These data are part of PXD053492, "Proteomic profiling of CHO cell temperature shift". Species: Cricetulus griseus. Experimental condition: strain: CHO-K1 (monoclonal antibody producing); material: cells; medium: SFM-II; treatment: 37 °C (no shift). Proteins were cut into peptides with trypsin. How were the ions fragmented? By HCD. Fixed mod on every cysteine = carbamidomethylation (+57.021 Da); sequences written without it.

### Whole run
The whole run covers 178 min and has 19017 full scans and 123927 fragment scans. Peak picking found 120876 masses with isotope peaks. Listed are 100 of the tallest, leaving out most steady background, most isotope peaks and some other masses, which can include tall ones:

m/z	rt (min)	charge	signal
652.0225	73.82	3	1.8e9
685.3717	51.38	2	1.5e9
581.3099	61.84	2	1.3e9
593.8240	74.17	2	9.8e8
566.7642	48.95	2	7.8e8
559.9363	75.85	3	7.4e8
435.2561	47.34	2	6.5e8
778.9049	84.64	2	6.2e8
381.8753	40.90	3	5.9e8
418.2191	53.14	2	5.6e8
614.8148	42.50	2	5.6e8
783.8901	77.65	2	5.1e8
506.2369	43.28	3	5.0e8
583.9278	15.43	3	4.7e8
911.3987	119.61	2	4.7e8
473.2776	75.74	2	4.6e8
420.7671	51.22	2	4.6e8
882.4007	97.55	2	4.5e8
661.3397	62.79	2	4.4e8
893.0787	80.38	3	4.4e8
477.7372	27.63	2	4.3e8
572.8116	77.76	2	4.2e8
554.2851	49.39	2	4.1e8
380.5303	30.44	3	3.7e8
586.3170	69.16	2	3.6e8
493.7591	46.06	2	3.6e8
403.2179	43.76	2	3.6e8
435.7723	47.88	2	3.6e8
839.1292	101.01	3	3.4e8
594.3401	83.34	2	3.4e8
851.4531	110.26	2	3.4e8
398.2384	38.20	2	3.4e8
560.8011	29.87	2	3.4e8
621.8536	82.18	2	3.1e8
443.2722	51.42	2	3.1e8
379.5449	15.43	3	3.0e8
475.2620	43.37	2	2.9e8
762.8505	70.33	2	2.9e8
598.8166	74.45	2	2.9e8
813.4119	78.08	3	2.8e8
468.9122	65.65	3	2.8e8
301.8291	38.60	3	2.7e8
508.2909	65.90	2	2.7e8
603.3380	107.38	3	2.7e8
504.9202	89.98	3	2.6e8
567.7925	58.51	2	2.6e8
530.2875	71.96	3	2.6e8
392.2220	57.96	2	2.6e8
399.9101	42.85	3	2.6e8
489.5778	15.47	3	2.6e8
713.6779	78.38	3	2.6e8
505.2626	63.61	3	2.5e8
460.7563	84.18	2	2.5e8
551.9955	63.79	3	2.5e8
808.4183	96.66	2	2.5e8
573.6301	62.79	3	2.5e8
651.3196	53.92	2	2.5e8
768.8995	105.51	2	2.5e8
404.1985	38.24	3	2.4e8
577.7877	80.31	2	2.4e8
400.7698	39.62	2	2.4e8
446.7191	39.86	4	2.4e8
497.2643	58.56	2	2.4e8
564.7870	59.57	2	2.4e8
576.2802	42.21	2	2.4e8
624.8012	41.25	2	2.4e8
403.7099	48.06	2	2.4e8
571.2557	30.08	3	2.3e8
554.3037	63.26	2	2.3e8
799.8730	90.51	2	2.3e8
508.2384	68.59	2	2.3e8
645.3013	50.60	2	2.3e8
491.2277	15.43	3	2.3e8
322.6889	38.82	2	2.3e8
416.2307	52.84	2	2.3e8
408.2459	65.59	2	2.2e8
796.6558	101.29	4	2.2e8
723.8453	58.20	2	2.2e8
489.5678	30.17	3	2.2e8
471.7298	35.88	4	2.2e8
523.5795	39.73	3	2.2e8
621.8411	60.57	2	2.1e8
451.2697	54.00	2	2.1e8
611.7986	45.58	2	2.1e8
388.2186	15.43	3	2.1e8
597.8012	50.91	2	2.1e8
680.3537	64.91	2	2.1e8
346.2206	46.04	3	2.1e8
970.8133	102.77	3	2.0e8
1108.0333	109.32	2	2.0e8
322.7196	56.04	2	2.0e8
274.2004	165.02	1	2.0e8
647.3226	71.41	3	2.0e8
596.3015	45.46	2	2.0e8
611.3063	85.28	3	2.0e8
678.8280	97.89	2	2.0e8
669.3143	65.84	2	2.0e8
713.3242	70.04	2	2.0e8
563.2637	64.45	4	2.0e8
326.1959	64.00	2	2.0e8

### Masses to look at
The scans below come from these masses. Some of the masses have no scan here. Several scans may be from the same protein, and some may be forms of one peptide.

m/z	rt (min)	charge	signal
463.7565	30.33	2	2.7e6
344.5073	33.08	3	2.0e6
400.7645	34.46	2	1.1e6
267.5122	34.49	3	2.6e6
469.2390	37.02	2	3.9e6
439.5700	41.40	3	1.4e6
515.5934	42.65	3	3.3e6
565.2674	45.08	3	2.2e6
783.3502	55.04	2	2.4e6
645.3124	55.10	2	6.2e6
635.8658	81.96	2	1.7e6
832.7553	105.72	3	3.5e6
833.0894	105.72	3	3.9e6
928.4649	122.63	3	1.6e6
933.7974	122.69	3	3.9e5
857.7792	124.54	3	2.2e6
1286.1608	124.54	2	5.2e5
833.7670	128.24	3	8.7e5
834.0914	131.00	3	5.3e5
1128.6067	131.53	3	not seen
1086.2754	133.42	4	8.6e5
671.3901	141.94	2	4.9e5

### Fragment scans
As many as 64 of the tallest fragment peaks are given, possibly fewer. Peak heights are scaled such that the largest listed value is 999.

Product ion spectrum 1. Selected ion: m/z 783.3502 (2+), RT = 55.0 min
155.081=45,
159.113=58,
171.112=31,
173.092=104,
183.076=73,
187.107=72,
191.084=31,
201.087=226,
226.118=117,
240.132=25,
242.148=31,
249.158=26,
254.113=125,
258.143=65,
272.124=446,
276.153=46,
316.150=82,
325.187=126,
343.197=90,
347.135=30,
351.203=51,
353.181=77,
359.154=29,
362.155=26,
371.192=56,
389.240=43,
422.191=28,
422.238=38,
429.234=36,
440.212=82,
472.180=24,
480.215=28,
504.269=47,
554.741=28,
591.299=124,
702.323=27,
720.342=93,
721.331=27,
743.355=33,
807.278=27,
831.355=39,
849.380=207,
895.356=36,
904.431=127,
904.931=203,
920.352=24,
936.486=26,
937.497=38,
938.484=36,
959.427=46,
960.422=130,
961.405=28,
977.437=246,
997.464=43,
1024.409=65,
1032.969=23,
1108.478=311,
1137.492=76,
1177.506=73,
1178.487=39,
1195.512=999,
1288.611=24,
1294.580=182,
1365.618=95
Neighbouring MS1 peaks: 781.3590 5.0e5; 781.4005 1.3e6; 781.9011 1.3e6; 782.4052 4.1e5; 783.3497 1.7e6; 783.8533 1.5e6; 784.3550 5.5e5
Proposed peptide: EAAVSMQEESDLEK, very high
Protein: Cytoplasmic dynein 1 intermediate chain 2 (Dync1i2, A0A9J7G3H3)
Fragment ions:
ion	m/z
VS-CO internal	159.113
AV internal	171.112
a2	173.092
b2-H2O	183.076
VS internal	187.107
b2	201.087
AAV internal	242.148
b3-H2O	254.113
y2-H2O	258.143
b3	272.124
y2	276.153
SDL internal	316.150
a4	343.197
SMQ internal	347.135
b4-H2O	353.181
b4	371.192
y3	389.240
b5-H2O	440.212
y8-H2O++	480.215
y4	504.269
y9++	554.741
y5	591.299
y6-H2O	702.323
y6	720.342
y7	849.380
y8-H2O	959.427
y8-NH3	960.422
y8	977.437
y9	1108.478
y10-H2O	1177.506
y10-NH3	1178.487
y10	1195.512
y11	1294.580
y12	1365.618

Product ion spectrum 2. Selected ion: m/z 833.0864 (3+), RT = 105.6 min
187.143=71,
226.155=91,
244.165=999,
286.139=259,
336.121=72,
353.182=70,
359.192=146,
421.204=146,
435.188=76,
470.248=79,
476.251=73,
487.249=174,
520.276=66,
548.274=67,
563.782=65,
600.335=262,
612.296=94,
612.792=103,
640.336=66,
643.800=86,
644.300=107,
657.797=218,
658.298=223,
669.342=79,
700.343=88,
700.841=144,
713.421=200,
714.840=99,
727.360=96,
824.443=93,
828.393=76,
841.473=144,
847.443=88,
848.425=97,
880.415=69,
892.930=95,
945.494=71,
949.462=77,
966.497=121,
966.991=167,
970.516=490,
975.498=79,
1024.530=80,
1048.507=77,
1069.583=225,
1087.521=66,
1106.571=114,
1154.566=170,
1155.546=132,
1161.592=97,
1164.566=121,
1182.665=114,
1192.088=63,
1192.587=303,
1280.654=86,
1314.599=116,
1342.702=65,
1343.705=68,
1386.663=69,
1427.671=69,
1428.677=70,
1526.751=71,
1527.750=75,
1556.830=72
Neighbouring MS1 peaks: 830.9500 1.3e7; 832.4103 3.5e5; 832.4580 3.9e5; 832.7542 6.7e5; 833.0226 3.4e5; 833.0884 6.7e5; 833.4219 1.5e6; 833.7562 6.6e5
Proposed peptide: IGDYVQQHGGVCLVEQLLQDPK via the M+1 peak, high
Protein: Histidine--tRNA ligase, cytoplasmic (Hars1, A0A8C2LIL4)
Fragment ions:
ion	m/z
y2-H2O	226.155
y2	244.165
b3	286.139
GDY internal	336.121
y3	359.192
GDYV internal	435.188
y4	487.249
a5	520.276
b5	548.274
y5	600.335
b12++	657.797
b12++ iso1	658.298
y6	713.421
y7-NH3	824.443
b15++	828.393
y7	841.473
y17-NH3++	966.497
y17-NH3++ iso1	966.991
y8	970.516
y18++	1024.530
y9	1069.583
b11	1154.566
y10	1182.665
y21++	1192.088
y21++ iso1	1192.587
b12	1314.599
y11	1342.702
y11 iso1	1343.705
b13	1427.671
b13 iso1	1428.677
b14	1526.751
b14 iso1	1527.750

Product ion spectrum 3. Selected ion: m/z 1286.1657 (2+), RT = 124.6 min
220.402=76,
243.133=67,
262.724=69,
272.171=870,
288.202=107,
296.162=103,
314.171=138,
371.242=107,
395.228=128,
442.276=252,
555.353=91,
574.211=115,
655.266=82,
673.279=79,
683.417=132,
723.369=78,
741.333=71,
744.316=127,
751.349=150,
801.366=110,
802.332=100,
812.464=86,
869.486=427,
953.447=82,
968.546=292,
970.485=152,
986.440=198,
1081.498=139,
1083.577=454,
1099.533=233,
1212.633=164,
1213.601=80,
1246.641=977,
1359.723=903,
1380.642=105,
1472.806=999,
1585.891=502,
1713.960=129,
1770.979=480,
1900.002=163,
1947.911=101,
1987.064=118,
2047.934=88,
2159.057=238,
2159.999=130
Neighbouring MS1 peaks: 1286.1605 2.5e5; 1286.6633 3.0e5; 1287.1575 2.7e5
Proposed peptide: EIAVGDSEGQIIIYDVGEQIAVPR, very high
Protein: Cytoplasmic dynein 1 intermediate chain 2 (Dync1i2, A0A9J7G3H3)
Fragment ions:
ion	m/z
b2	243.133
y2	272.171
b3-H2O	296.162
b3	314.171
y3	371.242
b4-H2O	395.228
y4	442.276
y5	555.353
y6	683.417
b8	801.366
y7	812.464
y8	869.486
y9	968.546
b10	986.440
b11-H2O	1081.498
y10	1083.577
b11	1099.533
b12	1212.633
y11	1246.641
y12	1359.723
y13	1472.806
y14	1585.891
y15	1713.960
y16	1770.979
y17	1900.002
y18	1987.064
y20	2159.057

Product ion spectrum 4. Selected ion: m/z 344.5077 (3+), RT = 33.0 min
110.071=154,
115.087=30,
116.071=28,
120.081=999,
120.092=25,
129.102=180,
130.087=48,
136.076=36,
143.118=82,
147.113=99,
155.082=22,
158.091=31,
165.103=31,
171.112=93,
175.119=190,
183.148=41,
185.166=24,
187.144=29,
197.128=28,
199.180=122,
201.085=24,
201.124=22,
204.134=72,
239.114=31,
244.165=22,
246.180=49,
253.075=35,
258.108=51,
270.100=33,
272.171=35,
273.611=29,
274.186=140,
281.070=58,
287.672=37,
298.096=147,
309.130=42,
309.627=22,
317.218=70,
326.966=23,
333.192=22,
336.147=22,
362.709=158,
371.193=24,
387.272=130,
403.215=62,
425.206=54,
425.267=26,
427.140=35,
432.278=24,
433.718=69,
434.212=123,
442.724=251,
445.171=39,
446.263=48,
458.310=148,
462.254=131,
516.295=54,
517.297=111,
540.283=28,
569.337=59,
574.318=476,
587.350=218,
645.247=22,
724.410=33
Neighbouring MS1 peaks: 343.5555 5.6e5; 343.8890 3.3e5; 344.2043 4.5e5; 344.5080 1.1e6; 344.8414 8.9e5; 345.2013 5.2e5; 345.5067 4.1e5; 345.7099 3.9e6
Proposed peptide: FCHEALVR, very high
Protein: Tyrosine-protein phosphatase non-receptor type 23 (Ptpn23, A0A8C2MAH0)
Fragment ions:
ion	m/z
imm H	110.071
imm F	120.081
y1-NH3	158.091
y1	175.119
EA internal	201.085
CH-CO internal	270.100
y2	274.186
CH internal	298.096
y6++	362.709
y3	387.272
CHE internal	427.140
y7-H2O++	433.718
y7-NH3++	434.212
y7++	442.724
b3	445.171
y4	458.310
y5-H2O	569.337
y5	587.350
b5	645.247
y6	724.410
Probable second peptide in the scan: LGAELGK (2+, m/z 344.20): y1 147.113, b2 171.112, y2 204.134, y3 317.218, b4 371.193, y4 446.263, y5 517.297, y6 574.318

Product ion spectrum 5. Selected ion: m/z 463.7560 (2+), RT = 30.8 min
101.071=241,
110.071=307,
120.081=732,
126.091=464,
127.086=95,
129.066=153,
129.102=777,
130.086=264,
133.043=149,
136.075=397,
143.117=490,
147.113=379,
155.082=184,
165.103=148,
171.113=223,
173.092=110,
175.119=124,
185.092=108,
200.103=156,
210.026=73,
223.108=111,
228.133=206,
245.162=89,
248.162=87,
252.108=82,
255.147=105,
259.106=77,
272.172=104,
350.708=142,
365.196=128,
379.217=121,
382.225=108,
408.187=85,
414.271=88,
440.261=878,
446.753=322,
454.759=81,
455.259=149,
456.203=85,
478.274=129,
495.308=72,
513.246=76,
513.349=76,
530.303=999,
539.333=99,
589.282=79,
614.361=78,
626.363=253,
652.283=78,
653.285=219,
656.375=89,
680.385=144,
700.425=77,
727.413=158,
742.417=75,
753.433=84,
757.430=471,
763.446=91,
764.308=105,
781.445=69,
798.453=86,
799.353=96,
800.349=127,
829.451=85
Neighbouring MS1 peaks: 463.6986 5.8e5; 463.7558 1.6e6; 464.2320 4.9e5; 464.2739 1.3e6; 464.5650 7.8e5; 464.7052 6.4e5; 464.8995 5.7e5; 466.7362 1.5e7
Proposed peptide: GAATSVPAPR, very high
Protein: N-acylneuraminate cytidylyltransferase (A0A8C2MX34)
Fragment ions:
ion	m/z
a2	101.071
b2	129.066
y1	175.119
b3	200.103
y2-NH3	255.147
y2	272.172
y4	440.261
prec-H2O++	454.759
y5	539.333
y6	626.363
y7	727.413
y8	798.453

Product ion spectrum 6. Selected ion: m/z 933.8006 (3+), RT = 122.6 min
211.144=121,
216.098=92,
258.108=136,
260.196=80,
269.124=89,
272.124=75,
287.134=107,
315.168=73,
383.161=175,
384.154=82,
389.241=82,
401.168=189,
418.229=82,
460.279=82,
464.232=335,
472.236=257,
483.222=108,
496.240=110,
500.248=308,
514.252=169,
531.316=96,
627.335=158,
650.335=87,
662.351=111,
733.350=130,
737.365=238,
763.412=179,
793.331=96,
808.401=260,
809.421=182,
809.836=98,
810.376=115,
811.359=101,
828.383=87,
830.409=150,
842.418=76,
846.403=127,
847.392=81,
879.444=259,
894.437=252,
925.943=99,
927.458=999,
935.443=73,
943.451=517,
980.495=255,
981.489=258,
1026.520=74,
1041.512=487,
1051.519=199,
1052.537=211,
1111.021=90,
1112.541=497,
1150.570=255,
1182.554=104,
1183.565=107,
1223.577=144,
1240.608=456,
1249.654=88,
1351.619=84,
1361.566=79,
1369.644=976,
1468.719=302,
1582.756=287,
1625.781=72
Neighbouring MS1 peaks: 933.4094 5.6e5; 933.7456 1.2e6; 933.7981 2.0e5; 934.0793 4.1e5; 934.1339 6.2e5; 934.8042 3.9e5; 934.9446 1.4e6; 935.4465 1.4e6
Proposed peptide: EAEALLQSM[Oxidation]GLTTDSPIVPPPMSPSSK, high
Protein: Cytoplasmic dynein 1 intermediate chain 2 (Dync1i2, A0A9J7G3H3)
Fragment ions:
ion	m/z
AEA internal	272.124
b4-H2O	383.161
b4	401.168
y4	418.229
y9++	464.232
b5-H2O	496.240
b5	514.252
b6	627.335
y13++	662.351
y7	733.350
y8	830.409
b8	842.418
y9	927.458
y10	1026.520

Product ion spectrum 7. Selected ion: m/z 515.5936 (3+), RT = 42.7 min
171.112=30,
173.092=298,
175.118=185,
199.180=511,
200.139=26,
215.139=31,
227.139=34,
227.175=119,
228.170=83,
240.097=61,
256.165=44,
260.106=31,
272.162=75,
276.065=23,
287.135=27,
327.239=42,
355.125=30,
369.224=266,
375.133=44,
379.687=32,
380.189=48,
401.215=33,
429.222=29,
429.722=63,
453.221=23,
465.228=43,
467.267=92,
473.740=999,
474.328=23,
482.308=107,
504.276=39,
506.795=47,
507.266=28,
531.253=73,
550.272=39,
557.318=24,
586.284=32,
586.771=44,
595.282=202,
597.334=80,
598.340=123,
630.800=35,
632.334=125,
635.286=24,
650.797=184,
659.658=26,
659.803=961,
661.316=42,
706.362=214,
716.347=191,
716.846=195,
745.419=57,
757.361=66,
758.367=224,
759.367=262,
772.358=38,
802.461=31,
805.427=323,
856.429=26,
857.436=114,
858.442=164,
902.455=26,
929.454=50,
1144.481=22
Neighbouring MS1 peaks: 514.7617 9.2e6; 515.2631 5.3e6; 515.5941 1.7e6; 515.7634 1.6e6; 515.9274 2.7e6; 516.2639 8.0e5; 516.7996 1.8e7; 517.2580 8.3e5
Proposed peptide: LIEQDPYERPER, very high
Protein: Tyrosine-protein phosphatase non-receptor type 23 (Ptpn23, A0A8C2MAH0)
Fragment ions:
ion	m/z
y1	175.118
a2	199.180
b2	227.175
y2-NH3	287.135
y3	401.215
y7-NH3++	465.228
y7++	473.740
y8++	531.253
y4	557.318
y9-H2O++	586.284
y9-NH3++	586.771
y9++	595.282
y10-H2O++	650.797
y10++	659.803
y11++	716.347
y11++ iso1	716.846
PYERPE internal	772.358
y7-NH3	929.454
Probable second peptide in the scan: TAVCDIPPR (2+, m/z 514.76): b2 173.092, b3 272.162, y3 369.224, y4 482.308, y5 597.334, y6 757.361, y7 856.429

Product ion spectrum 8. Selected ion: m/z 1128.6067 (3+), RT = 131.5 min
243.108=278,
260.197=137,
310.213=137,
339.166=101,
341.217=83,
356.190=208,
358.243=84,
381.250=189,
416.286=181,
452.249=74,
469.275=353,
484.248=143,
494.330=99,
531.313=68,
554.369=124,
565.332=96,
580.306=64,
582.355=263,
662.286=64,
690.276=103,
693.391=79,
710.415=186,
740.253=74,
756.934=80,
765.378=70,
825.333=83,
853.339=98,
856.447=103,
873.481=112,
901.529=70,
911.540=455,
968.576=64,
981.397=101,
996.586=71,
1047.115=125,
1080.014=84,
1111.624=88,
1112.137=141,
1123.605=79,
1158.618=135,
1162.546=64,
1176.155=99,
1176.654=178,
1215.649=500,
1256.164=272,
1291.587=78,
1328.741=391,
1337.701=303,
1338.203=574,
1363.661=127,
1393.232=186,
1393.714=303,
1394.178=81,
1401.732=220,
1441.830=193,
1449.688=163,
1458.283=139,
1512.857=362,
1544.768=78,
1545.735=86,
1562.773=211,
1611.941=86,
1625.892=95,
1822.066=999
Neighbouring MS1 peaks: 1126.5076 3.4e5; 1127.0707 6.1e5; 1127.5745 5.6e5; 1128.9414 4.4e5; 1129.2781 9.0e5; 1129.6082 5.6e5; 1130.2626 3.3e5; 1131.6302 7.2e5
Proposed peptide: LLNQLQYCEETGIPLVAIIGEQELKDGVIK, very high
Protein: Histidine--tRNA ligase, cytoplasmic (Hars1, A0A8C2LIL4)
Fragment ions:
ion	m/z
NQ internal	243.108
y2	260.197
PLV internal	310.213
b3	341.217
LNQ internal	356.190
GIPL internal	381.250
y4	416.286
b4-NH3	452.249
b4	469.275
NQLQ internal	484.248
PLVAI internal	494.330
y5	531.313
a5	554.369
b5-NH3	565.332
b5	582.355
b6-NH3	693.391
b6	710.415
y14++	756.934
b7-NH3	856.447
b7	873.481
y8	901.529
y17++	911.540
y19++	996.586
y20++	1047.115
y21++	1111.624
y10	1158.618
b9	1162.546
y22++	1176.155
y22++ iso1	1176.654
y11	1215.649
y23++	1256.164
b10	1291.587
y12	1328.741
y24++	1337.701
y24++ iso1	1338.203
y25-NH3++	1393.232
y25++	1401.732
y13	1441.830
b12	1449.688
y26++	1458.283
y14	1512.857
b13-H2O	1544.768
b13-NH3	1545.735
b13	1562.773
y15	1611.941
y17	1822.066

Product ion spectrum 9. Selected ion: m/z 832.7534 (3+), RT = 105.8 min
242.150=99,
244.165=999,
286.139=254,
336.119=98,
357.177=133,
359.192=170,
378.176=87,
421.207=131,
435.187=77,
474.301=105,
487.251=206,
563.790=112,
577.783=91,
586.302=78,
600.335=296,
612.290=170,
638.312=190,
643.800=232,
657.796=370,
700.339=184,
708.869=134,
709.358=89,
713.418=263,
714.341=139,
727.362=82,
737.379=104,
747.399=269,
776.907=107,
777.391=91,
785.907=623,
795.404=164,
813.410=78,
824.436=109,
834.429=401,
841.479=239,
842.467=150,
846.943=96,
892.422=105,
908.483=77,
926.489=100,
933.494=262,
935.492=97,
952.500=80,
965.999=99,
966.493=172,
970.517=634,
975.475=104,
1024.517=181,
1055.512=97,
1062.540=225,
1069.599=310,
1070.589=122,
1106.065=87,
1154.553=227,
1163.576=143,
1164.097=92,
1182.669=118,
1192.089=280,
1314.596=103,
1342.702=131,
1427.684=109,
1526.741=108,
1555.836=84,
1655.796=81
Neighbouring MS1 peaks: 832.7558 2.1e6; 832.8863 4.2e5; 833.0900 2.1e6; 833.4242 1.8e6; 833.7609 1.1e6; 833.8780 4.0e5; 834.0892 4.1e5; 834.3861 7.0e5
Proposed peptide: IGDYVQQHGGVCLVEQLLQDPK, very high
Protein: Histidine--tRNA ligase, cytoplasmic (Hars1, A0A8C2LIL4)
Fragment ions:
ion	m/z
y2	244.165
b3	286.139
GDY internal	336.119
y3	359.192
GDYV internal	435.187
y4	487.251
b11++	577.783
y5	600.335
b12++	657.796
y6	713.418
b13++	714.341
y7	841.479
y15++	846.943
b16++	892.422
y8-H2O	952.500
y17-H2O++	965.999
y17-NH3++	966.493
y8	970.517
y9	1069.599
y19++	1106.065
b11	1154.553
y20++	1163.576
y10	1182.669
y21++	1192.089
b12	1314.596
y11	1342.702
b13	1427.684
b14	1526.741
y14	1555.836
b15	1655.796
Probable second peptide in the scan: LQDGQALSIPGPGSLEVSGTDSIVR (3+, m/z 832.76): b2 242.150, b3 357.177, y4 474.301, y7 747.399, b8 813.410, y8 834.429, b9 926.489, y9 933.494, y10 1062.540

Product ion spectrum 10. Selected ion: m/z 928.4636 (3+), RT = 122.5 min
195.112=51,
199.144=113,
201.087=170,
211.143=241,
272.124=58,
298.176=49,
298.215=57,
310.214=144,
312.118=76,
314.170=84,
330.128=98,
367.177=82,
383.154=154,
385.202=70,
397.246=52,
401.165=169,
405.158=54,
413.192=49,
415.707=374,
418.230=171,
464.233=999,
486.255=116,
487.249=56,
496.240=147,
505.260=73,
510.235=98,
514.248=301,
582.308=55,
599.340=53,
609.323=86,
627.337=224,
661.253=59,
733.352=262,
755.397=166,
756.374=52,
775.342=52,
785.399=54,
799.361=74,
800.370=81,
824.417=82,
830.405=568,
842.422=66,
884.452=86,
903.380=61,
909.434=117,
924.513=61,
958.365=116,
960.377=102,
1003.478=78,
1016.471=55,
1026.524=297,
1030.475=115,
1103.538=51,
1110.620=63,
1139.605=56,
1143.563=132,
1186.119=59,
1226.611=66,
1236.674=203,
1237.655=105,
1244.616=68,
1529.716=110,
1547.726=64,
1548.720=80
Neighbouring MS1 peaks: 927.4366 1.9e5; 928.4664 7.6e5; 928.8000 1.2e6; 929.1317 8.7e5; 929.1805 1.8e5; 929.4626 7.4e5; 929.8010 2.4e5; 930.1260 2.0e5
Against scan 6, this peptide measures about 16.01 Da lighter. The peaks in common include scan 6's b5, b6, b8, y4, y7, y8, y9++ and y10.
Proposed peptide: EAEALLQSMGLTTDSPIVPPPMSPSSK, very high
Protein: Cytoplasmic dynein 1 intermediate chain 2 (Dync1i2, A0A9J7G3H3)
Fragment ions:
ion	m/z
PP internal	195.112
b2	201.087
PI internal	211.143
AEA internal	272.124
SPI internal	298.176
PIV internal	310.214
b3-H2O	312.118
EAL internal	314.170
b3	330.128
y7++	367.177
b4-H2O	383.154
SPIV internal	397.246
b4	401.165
TTDS internal	405.158
y8++	415.707
y4	418.230
y9++	464.233
a5	486.255
y5-H2O	487.249
b5-H2O	496.240
y5	505.260
PPPMS internal	510.235
b5	514.248
a6	599.340
b6-H2O	609.323
b6	627.337
y7	733.352
b7	755.397
b8-H2O	824.417
y8	830.405
b8	842.422
y10	1026.524
b10	1030.475
y11	1139.605
b11	1143.563
b12-H2O	1226.611
y12	1236.674
b12	1244.616
b15-H2O	1529.716
b15	1547.726
b15 iso1	1548.720

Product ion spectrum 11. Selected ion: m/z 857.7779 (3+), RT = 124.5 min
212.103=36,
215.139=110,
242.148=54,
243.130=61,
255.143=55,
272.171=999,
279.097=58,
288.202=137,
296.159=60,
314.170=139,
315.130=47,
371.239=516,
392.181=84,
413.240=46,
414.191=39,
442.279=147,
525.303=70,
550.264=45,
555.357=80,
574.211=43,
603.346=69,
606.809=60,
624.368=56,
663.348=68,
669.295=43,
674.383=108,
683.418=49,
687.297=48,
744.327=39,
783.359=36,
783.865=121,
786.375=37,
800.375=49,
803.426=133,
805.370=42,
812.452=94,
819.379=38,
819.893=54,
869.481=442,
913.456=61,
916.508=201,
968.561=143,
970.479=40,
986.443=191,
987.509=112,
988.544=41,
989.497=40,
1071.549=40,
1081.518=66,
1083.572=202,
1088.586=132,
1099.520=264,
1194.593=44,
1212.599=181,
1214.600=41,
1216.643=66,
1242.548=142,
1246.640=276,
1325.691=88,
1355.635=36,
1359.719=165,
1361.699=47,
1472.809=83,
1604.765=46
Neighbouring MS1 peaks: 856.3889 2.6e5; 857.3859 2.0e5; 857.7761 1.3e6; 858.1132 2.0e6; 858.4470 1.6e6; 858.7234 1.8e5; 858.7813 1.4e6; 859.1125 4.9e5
Same neutral mass as scan 3, at another charge and at about the same time. The peaks in common include that scan's y6, y7, y8, y9, y10, y11, y12 and y13.
Proposed peptide: EIAVGDSEGQIIIYDVGEQIAVPR, very high
Protein: Cytoplasmic dynein 1 intermediate chain 2 (Dync1i2, A0A9J7G3H3)
Fragment ions:
ion	m/z
a2	215.139
QI internal	242.148
b2	243.130
y2-NH3	255.143
y2	272.171
YD internal	279.097
b3-H2O	296.159
b3	314.170
EGQ internal	315.130
y3	371.239
IYD internal	392.181
b4	413.240
y4	442.279
y5	555.357
y6	683.418
b8-H2O	783.359
y7	812.452
y8	869.481
y9	968.561
b10	986.443
y20-NH3++	1071.549
b11-H2O	1081.518
y10	1083.572
b11	1099.520
b12-H2O	1194.593
b12	1212.599
y11	1246.640
b13	1325.691
y12	1359.719
y13	1472.809
Probable second peptide in the scan: VPQTVVDDEDSGLQTALEASLDLR (3+, m/z 857.76): y2 288.202, b5 525.303, y5 603.346, b6 624.368, y6 674.383, y7 803.426, y8 916.508, y10 1088.586, y11 1216.643, b12 1242.548, b13 1355.635

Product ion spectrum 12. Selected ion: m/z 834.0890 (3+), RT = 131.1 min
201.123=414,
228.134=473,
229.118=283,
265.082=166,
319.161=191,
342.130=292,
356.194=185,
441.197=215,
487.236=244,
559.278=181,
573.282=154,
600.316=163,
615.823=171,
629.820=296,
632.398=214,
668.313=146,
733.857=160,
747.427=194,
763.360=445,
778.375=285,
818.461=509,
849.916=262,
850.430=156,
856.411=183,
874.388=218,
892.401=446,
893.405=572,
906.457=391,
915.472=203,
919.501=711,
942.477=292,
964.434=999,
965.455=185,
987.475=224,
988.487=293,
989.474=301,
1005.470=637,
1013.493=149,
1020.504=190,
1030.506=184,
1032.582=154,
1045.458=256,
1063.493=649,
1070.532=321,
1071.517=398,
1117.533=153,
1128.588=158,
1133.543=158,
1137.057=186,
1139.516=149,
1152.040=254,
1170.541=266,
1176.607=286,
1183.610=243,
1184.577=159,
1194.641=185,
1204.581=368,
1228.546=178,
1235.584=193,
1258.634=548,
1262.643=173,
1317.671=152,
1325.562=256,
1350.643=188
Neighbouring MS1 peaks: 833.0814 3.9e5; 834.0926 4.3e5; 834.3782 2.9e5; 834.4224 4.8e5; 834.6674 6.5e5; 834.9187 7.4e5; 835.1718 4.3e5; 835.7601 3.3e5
Proposed peptide: VQQMIGQIDGLIAQLETSQQN[Deamidated]GK, high
Protein: Mitochondrial proton/calcium exchanger protein (Letm1, A0A9J7EYX3)
Fragment ions:
ion	m/z
b2	228.134
y3	319.161
b3	356.194
b4	487.236
b5	600.316
y7	763.360
y8-H2O	874.388
y8	892.401
y18-NH3++	942.477
y9-H2O	987.475
y9	1005.470
b9	1013.493
b10	1070.532
y10	1133.543
b11	1183.610
y11	1204.581
y12	1317.671

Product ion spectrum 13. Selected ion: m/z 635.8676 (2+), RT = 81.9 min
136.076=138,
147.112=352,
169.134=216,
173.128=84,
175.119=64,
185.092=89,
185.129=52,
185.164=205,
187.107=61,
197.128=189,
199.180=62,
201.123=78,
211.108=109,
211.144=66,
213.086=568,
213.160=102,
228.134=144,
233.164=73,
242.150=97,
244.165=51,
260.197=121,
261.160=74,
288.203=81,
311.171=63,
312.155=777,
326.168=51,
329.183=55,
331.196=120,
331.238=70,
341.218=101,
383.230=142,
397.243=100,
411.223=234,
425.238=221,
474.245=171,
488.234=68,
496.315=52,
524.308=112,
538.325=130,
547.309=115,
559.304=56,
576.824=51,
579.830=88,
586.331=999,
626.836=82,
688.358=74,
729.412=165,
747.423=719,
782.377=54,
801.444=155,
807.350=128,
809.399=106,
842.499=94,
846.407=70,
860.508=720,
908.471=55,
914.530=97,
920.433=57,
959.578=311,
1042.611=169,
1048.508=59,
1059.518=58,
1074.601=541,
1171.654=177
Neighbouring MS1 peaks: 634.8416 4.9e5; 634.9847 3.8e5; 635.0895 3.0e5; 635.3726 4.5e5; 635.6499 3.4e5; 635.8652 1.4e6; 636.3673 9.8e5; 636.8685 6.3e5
Proposed peptide: VPDVILSSEALK, very high
Protein: Mitochondrial proton/calcium exchanger protein (Letm1, A0A9J7EYX3)
Fragment ions:
ion	m/z
y1	147.112
a2	169.134
LS-CO internal	173.128
PD-CO internal	185.092
AL internal	185.129
VI-CO internal	185.164
b2	197.128
LS internal	201.123
PD internal	213.086
VI internal	213.160
y2	260.197
b3	312.155
a4	383.230
b4	411.223
PDVI internal	425.238
a5	496.315
b5	524.308
PDVIL internal	538.325
y5	547.309
y11++	586.331
y7-H2O	729.412
y7	747.423
y8-H2O	842.499
y8	860.508
y9	959.578
y10	1074.601
y11	1171.654

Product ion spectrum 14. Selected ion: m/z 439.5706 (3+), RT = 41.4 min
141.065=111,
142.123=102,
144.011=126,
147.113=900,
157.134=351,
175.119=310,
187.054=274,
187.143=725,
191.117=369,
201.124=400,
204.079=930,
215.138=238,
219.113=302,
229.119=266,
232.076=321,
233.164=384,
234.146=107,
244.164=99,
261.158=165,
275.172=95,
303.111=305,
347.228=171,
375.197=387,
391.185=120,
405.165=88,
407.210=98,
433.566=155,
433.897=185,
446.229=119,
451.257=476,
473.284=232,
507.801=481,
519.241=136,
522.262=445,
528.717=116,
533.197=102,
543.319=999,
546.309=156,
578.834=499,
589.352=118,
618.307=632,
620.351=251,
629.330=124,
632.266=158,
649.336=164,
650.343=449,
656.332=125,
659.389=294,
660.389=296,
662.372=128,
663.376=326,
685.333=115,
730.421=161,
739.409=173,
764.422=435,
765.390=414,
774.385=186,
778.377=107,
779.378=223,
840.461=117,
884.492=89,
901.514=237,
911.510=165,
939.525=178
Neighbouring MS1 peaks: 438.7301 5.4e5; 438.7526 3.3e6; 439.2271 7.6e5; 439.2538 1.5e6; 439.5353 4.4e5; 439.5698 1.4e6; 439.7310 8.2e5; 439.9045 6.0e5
Proposed peptide: CAALSVRPDTVK, very high
Protein: Tyrosine-protein phosphatase non-receptor type 23 (Ptpn23, A0A8C2MAH0)
Fragment ions:
ion	m/z
y1	147.113
a2	204.079
b2	232.076
b3	303.111
y3	347.228
prec-H2O+++	433.566
prec-NH3+++	433.897
y8++	451.257
y9++	507.801
y10++	543.319
y11++	578.834
y8-NH3	884.492
y8	901.514

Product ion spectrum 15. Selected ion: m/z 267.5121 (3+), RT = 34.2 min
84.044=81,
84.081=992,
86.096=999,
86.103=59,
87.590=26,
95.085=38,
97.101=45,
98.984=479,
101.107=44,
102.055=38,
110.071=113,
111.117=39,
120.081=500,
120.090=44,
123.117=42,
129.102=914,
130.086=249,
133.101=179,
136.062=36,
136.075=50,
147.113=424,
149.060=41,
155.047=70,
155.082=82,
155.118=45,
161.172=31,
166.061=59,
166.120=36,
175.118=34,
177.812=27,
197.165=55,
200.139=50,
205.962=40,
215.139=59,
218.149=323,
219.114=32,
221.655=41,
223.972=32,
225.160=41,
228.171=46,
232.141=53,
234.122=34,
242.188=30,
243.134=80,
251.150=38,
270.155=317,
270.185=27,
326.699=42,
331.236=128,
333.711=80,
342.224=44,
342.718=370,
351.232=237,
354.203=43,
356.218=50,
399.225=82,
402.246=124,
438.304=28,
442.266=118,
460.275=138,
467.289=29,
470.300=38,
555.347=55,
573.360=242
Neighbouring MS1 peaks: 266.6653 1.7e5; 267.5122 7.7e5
Proposed peptide: VKLELAK, high
Protein: Mitochondrial proton/calcium exchanger protein (Letm1, A0A9J7EYX3)
Fragment ions:
ion	m/z
imm E-H2O	84.044
imm K-NH3	84.081
imm L/I	86.096
imm K	101.107
imm E	102.055
y1-H2O	129.102
y1-NH3	130.086
y1	147.113
y3++	166.120
y2-H2O	200.139
y2	218.149
b2	228.171
y3	331.236
y6-H2O++	342.224
y6-NH3++	342.718
y6++	351.232
LEL internal	356.218
y4-H2O	442.266
y4	460.275
b4	470.300
y5-H2O	555.347
y5	573.360

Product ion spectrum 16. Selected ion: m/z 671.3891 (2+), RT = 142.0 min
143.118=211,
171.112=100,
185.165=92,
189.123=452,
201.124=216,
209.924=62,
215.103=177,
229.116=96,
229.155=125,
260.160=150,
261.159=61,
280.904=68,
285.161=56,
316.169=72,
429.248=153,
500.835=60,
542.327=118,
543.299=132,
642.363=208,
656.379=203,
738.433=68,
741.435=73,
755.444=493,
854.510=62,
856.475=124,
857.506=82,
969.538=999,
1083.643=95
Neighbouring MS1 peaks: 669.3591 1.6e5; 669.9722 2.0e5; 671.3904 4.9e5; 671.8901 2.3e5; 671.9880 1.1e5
Proposed peptide: IPAFLNVVDIAGL, very high
Protein: Obg-like ATPase 1 (Ola1, A0A8C2LGT8)
Fragment ions:
ion	m/z
y2-H2O	171.112
y2	189.123
DI-CO internal	201.124
VD internal	215.103
DI internal	229.116
y3	260.160
FL internal	261.159
b4	429.248
b5	542.327
PAFLNV internal	642.363
b6	656.379
b7	755.444
b8	854.510
b9	969.538

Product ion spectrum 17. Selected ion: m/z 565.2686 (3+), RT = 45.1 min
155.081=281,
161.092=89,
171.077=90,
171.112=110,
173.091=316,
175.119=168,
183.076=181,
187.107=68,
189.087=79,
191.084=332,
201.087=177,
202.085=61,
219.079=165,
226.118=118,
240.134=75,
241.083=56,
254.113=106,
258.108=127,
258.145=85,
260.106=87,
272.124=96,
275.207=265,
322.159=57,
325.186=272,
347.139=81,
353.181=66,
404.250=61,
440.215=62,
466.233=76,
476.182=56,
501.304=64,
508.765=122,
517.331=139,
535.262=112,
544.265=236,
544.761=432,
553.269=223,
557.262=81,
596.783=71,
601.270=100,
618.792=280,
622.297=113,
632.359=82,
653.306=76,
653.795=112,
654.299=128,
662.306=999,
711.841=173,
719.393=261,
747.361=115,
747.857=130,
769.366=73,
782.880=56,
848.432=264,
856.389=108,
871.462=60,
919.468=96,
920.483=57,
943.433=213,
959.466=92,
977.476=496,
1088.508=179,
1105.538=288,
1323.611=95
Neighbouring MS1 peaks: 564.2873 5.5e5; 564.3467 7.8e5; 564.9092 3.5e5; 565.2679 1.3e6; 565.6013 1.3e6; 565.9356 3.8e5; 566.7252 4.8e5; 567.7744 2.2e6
Against scan 1, this peptide measures about 128.10 Da heavier. Shared peaks include scan 1's b2 and b3. Shifted by that mass: scan 1's y2 to 404.250 (y3 here), y3 to 517.331 (y4 here), y4 to 632.359 (y5 here), y5 to 719.393 (y6 here), y6 to 848.432 (y7 here).
Proposed peptide: EAAVSMQEESDLEKK, very high
Protein: Cytoplasmic dynein 1 intermediate chain 2 (Dync1i2, A0A9J7G3H3)
Fragment ions:
ion	m/z
AV internal	171.112
a2	173.091
b2-H2O	183.076
VS internal	187.107
SM-CO internal	191.084
b2	201.087
SM internal	219.079
EK-H2O internal	240.134
b3-H2O	254.113
QE internal	258.108
EK internal	258.145
MQ internal	260.106
b3	272.124
y2	275.207
SMQ internal	347.139
b4-H2O	353.181
y3	404.250
b5-H2O	440.215
SMQE internal	476.182
y4	517.331
y9-H2O++	544.265
y9-NH3++	544.761
y9++	553.269
y10++	618.792
y5	632.359
y11-H2O++	653.306
y11-NH3++	653.795
y11-NH3++ iso1	654.299
y11++	662.306
y12++	711.841
y6	719.393
y13++	747.361
y13++ iso1	747.857
y14++	782.880
y7	848.432
y8-H2O	959.466
y8	977.476
y9-NH3	1088.508
y9	1105.538
y11	1323.611

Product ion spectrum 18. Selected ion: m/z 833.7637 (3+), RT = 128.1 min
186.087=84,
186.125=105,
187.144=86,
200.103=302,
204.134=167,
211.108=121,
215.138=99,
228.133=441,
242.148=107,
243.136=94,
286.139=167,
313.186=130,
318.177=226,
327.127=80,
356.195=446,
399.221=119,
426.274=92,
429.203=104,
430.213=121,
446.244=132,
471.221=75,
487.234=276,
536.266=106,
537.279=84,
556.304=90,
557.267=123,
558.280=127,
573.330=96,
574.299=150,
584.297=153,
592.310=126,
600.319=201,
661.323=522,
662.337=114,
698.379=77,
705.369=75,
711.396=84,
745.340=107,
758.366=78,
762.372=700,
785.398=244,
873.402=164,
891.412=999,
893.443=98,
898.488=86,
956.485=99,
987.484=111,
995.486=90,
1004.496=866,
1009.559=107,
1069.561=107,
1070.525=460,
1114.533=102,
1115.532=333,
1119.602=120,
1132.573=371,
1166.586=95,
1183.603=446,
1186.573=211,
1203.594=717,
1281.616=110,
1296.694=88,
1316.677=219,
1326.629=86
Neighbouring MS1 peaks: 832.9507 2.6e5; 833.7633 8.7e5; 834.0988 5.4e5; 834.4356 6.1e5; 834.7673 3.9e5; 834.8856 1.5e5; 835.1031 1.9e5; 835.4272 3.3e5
Compared with scan 12, this peptide measures about 0.98 Da lighter. Shared peaks include that scan's b2, b3, b4, b5, b10 and b11. Shifted by that mass: scan 12's y3 to 318.177, y7 to 762.372, y8 to 891.412, y9 to 1004.496, y10 to 1132.573.
Proposed peptide: VQQMIGQIDGLIAQLETSQQNGK, very high
Protein: Mitochondrial proton/calcium exchanger protein (Letm1, A0A9J7EYX3)
Fragment ions:
ion	m/z
GQ internal	186.087
y2-H2O	186.125
AQ internal	200.103
y2	204.134
b2-NH3	211.108
LE-CO internal	215.138
b2	228.133
QI internal	242.148
LE internal	243.136
IDG internal	286.139
IAQ internal	313.186
y3	318.177
b3	356.195
IDGL internal	399.221
y4-NH3	429.203
QMIG internal	430.213
y4	446.244
b4	487.234
y5-NH3	557.267
y5	574.299
b5	600.319
y6	661.323
y7-NH3	745.340
y7	762.372
b7	785.398
y8-H2O	873.402
y8	891.412
b8	898.488
y9-NH3	987.484
b9-H2O	995.486
y9	1004.496
b10	1070.525
y10-H2O	1114.533
y10-NH3	1115.532
y10	1132.573
b11-NH3	1166.586
b11	1183.603
y11-NH3	1186.573
y11	1203.594
b12	1296.694
y12	1316.677

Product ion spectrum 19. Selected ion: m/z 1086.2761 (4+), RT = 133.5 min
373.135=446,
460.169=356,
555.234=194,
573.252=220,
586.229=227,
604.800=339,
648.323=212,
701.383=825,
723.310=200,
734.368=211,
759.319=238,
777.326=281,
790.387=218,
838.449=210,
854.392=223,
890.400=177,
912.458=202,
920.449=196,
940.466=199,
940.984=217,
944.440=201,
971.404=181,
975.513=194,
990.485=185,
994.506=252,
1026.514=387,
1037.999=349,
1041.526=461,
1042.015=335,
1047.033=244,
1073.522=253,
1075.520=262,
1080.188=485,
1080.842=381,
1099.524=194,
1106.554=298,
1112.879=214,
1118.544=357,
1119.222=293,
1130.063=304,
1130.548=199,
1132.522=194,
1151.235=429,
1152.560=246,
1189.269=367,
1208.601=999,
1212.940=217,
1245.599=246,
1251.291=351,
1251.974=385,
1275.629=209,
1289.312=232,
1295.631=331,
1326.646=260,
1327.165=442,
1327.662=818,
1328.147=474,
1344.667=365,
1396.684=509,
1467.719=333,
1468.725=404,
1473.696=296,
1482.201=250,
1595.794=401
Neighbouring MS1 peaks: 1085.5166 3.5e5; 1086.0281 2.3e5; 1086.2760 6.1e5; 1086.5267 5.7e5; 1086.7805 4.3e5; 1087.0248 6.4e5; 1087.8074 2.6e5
Proposed peptide: DSSTSLDAIVEFLNYHNEVDIVGN[Deamidated]IQATSPCLHPTDLQK, low or DSSTSLDAIVEFLNYHNEVDIVGNIQATSPCLHPTDLQK via the M+1 peak, very low or DSSTSLDAIVEFLNYHN[Deamidated]EVDIVGNIQATSPCLHPTDLQK, very low
Protein: N-acylneuraminate cytidylyltransferase (A0A8C2MX34), if the peptide is right
Fragment ions, taking the likeliest candidate:
ion	m/z
b4-H2O	373.135
b5-H2O	460.169
b6-H2O	573.252
y10++	604.800
y11++	648.323
y6	701.383
y13++	734.368
b8-H2O	759.319
b8	777.326
y7	838.449
b9	890.400
y16++	912.458
y18++	990.485
y27+++	1026.514
y19++	1047.033
y28+++	1075.520
y29+++	1118.544
y31+++	1189.269
y10	1208.601
y32+++	1212.940
y33+++	1251.291
y23++	1275.629
y11	1295.631
y12	1396.684
y13	1467.719
y13 iso1	1468.725
b27++	1473.696
y14	1595.794

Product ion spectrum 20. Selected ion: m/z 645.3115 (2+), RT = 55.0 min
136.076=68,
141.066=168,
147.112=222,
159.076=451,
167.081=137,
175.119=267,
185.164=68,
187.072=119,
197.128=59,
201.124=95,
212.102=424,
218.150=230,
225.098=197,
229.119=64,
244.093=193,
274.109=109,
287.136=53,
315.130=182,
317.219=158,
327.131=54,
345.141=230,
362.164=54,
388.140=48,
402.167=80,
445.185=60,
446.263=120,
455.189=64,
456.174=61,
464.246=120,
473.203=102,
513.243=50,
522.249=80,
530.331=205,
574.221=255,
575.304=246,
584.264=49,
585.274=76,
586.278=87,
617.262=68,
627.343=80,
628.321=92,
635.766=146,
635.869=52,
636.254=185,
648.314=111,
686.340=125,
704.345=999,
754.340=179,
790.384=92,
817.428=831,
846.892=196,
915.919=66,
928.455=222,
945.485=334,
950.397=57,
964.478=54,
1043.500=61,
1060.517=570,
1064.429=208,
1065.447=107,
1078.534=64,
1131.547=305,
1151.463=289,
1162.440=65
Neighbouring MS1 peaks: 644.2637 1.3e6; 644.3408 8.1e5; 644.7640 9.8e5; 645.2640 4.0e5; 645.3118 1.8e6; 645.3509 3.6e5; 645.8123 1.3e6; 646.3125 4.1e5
Proposed peptide: ASADQIEEEVAK, very high
Protein: Histidine--tRNA ligase, cytoplasmic (Hars1, A0A8C2LIL4)
Fragment ions:
ion	m/z
b2-H2O	141.066
y1	147.112
b2	159.076
AD internal	187.072
y2-NH3	201.124
b3-H2O	212.102
y2	218.150
EV internal	229.119
DQ internal	244.093
ADQ internal	315.130
y3	317.219
b4-H2O	327.131
b4	345.141
y4	446.263
b5-H2O	455.189
b5-NH3	456.174
y8-H2O++	464.246
b5	473.203
y9-NH3++	522.249
y5	575.304
b6	586.278
y6-H2O	686.340
y6	704.345
y7	817.428
y8-NH3	928.455
y8	945.485
y9-NH3	1043.500
y9	1060.517
y10	1131.547

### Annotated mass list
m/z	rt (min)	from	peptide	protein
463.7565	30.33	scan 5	GAATSVPAPR	N-acylneuraminate cytidylyltransferase (A0A8C2MX34)
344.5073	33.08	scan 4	FCHEALVR	Ptpn23
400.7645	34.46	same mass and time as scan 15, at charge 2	VKLELAK	Letm1
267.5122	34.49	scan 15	VKLELAK	Letm1
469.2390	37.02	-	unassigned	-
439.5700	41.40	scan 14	CAALSVRPDTVK	Ptpn23
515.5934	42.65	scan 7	LIEQDPYERPER	Ptpn23
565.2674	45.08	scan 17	EAAVSMQEESDLEKK	Dync1i2
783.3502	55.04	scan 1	EAAVSMQEESDLEK	Dync1i2
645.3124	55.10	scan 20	ASADQIEEEVAK	Hars1
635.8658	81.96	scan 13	VPDVILSSEALK	Letm1
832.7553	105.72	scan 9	IGDYVQQHGGVCLVEQLLQDPK	Hars1
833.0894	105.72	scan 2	IGDYVQQHGGVCLVEQLLQDPK via the M+1 peak	Hars1
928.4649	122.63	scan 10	EAEALLQSMGLTTDSPIVPPPMSPSSK	Dync1i2
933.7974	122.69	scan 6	EAEALLQSM[Oxidation]GLTTDSPIVPPPMSPSSK	Dync1i2
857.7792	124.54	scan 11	EIAVGDSEGQIIIYDVGEQIAVPR	Dync1i2
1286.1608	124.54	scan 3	EIAVGDSEGQIIIYDVGEQIAVPR	Dync1i2
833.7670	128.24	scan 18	VQQMIGQIDGLIAQLETSQQNGK	Letm1
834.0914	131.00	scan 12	VQQMIGQIDGLIAQLETSQQN[Deamidated]GK	Letm1
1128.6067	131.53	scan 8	LLNQLQYCEETGIPLVAIIGEQELKDGVIK	Hars1
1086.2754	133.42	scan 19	DSSTSLDAIVEFLNYHNEVDIVGN[Deamidated]IQATSPCLHPTDLQK (only a guess)	N-acylneuraminate cytidylyltransferase (A0A8C2MX34), if the peptide is right
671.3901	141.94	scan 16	IPAFLNVVDIAGL	Ola1

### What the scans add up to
- Scans 1, 3, 6, 10, 11 and 17: 4 peptides of Cytoplasmic dynein 1 intermediate chain 2 (Dync1i2, A0A9J7G3H3). These scans cover residues 42-56, 59-85 and 558-581 of its 612 residues.
- Scans 2, 8, 9 and 20: 3 peptides of Histidine--tRNA ligase, cytoplasmic (Hars1, A0A8C2LIL4). These scans cover residues 26-37, 267-288 and 448-477 of its 509 residues.
- Scans 4, 7 and 14: 3 peptides of Tyrosine-protein phosphatase non-receptor type 23 (Ptpn23, A0A8C2MAH0). These scans cover residues 495-506, 1231-1242 and 1516-1523 of its 1709 residues.
- Scans 12, 13, 15 and 18: 3 peptides of Mitochondrial proton/calcium exchanger protein (Letm1, A0A9J7EYX3). These scans cover residues 400-406, 659-670 and 756-778 of its 883 residues.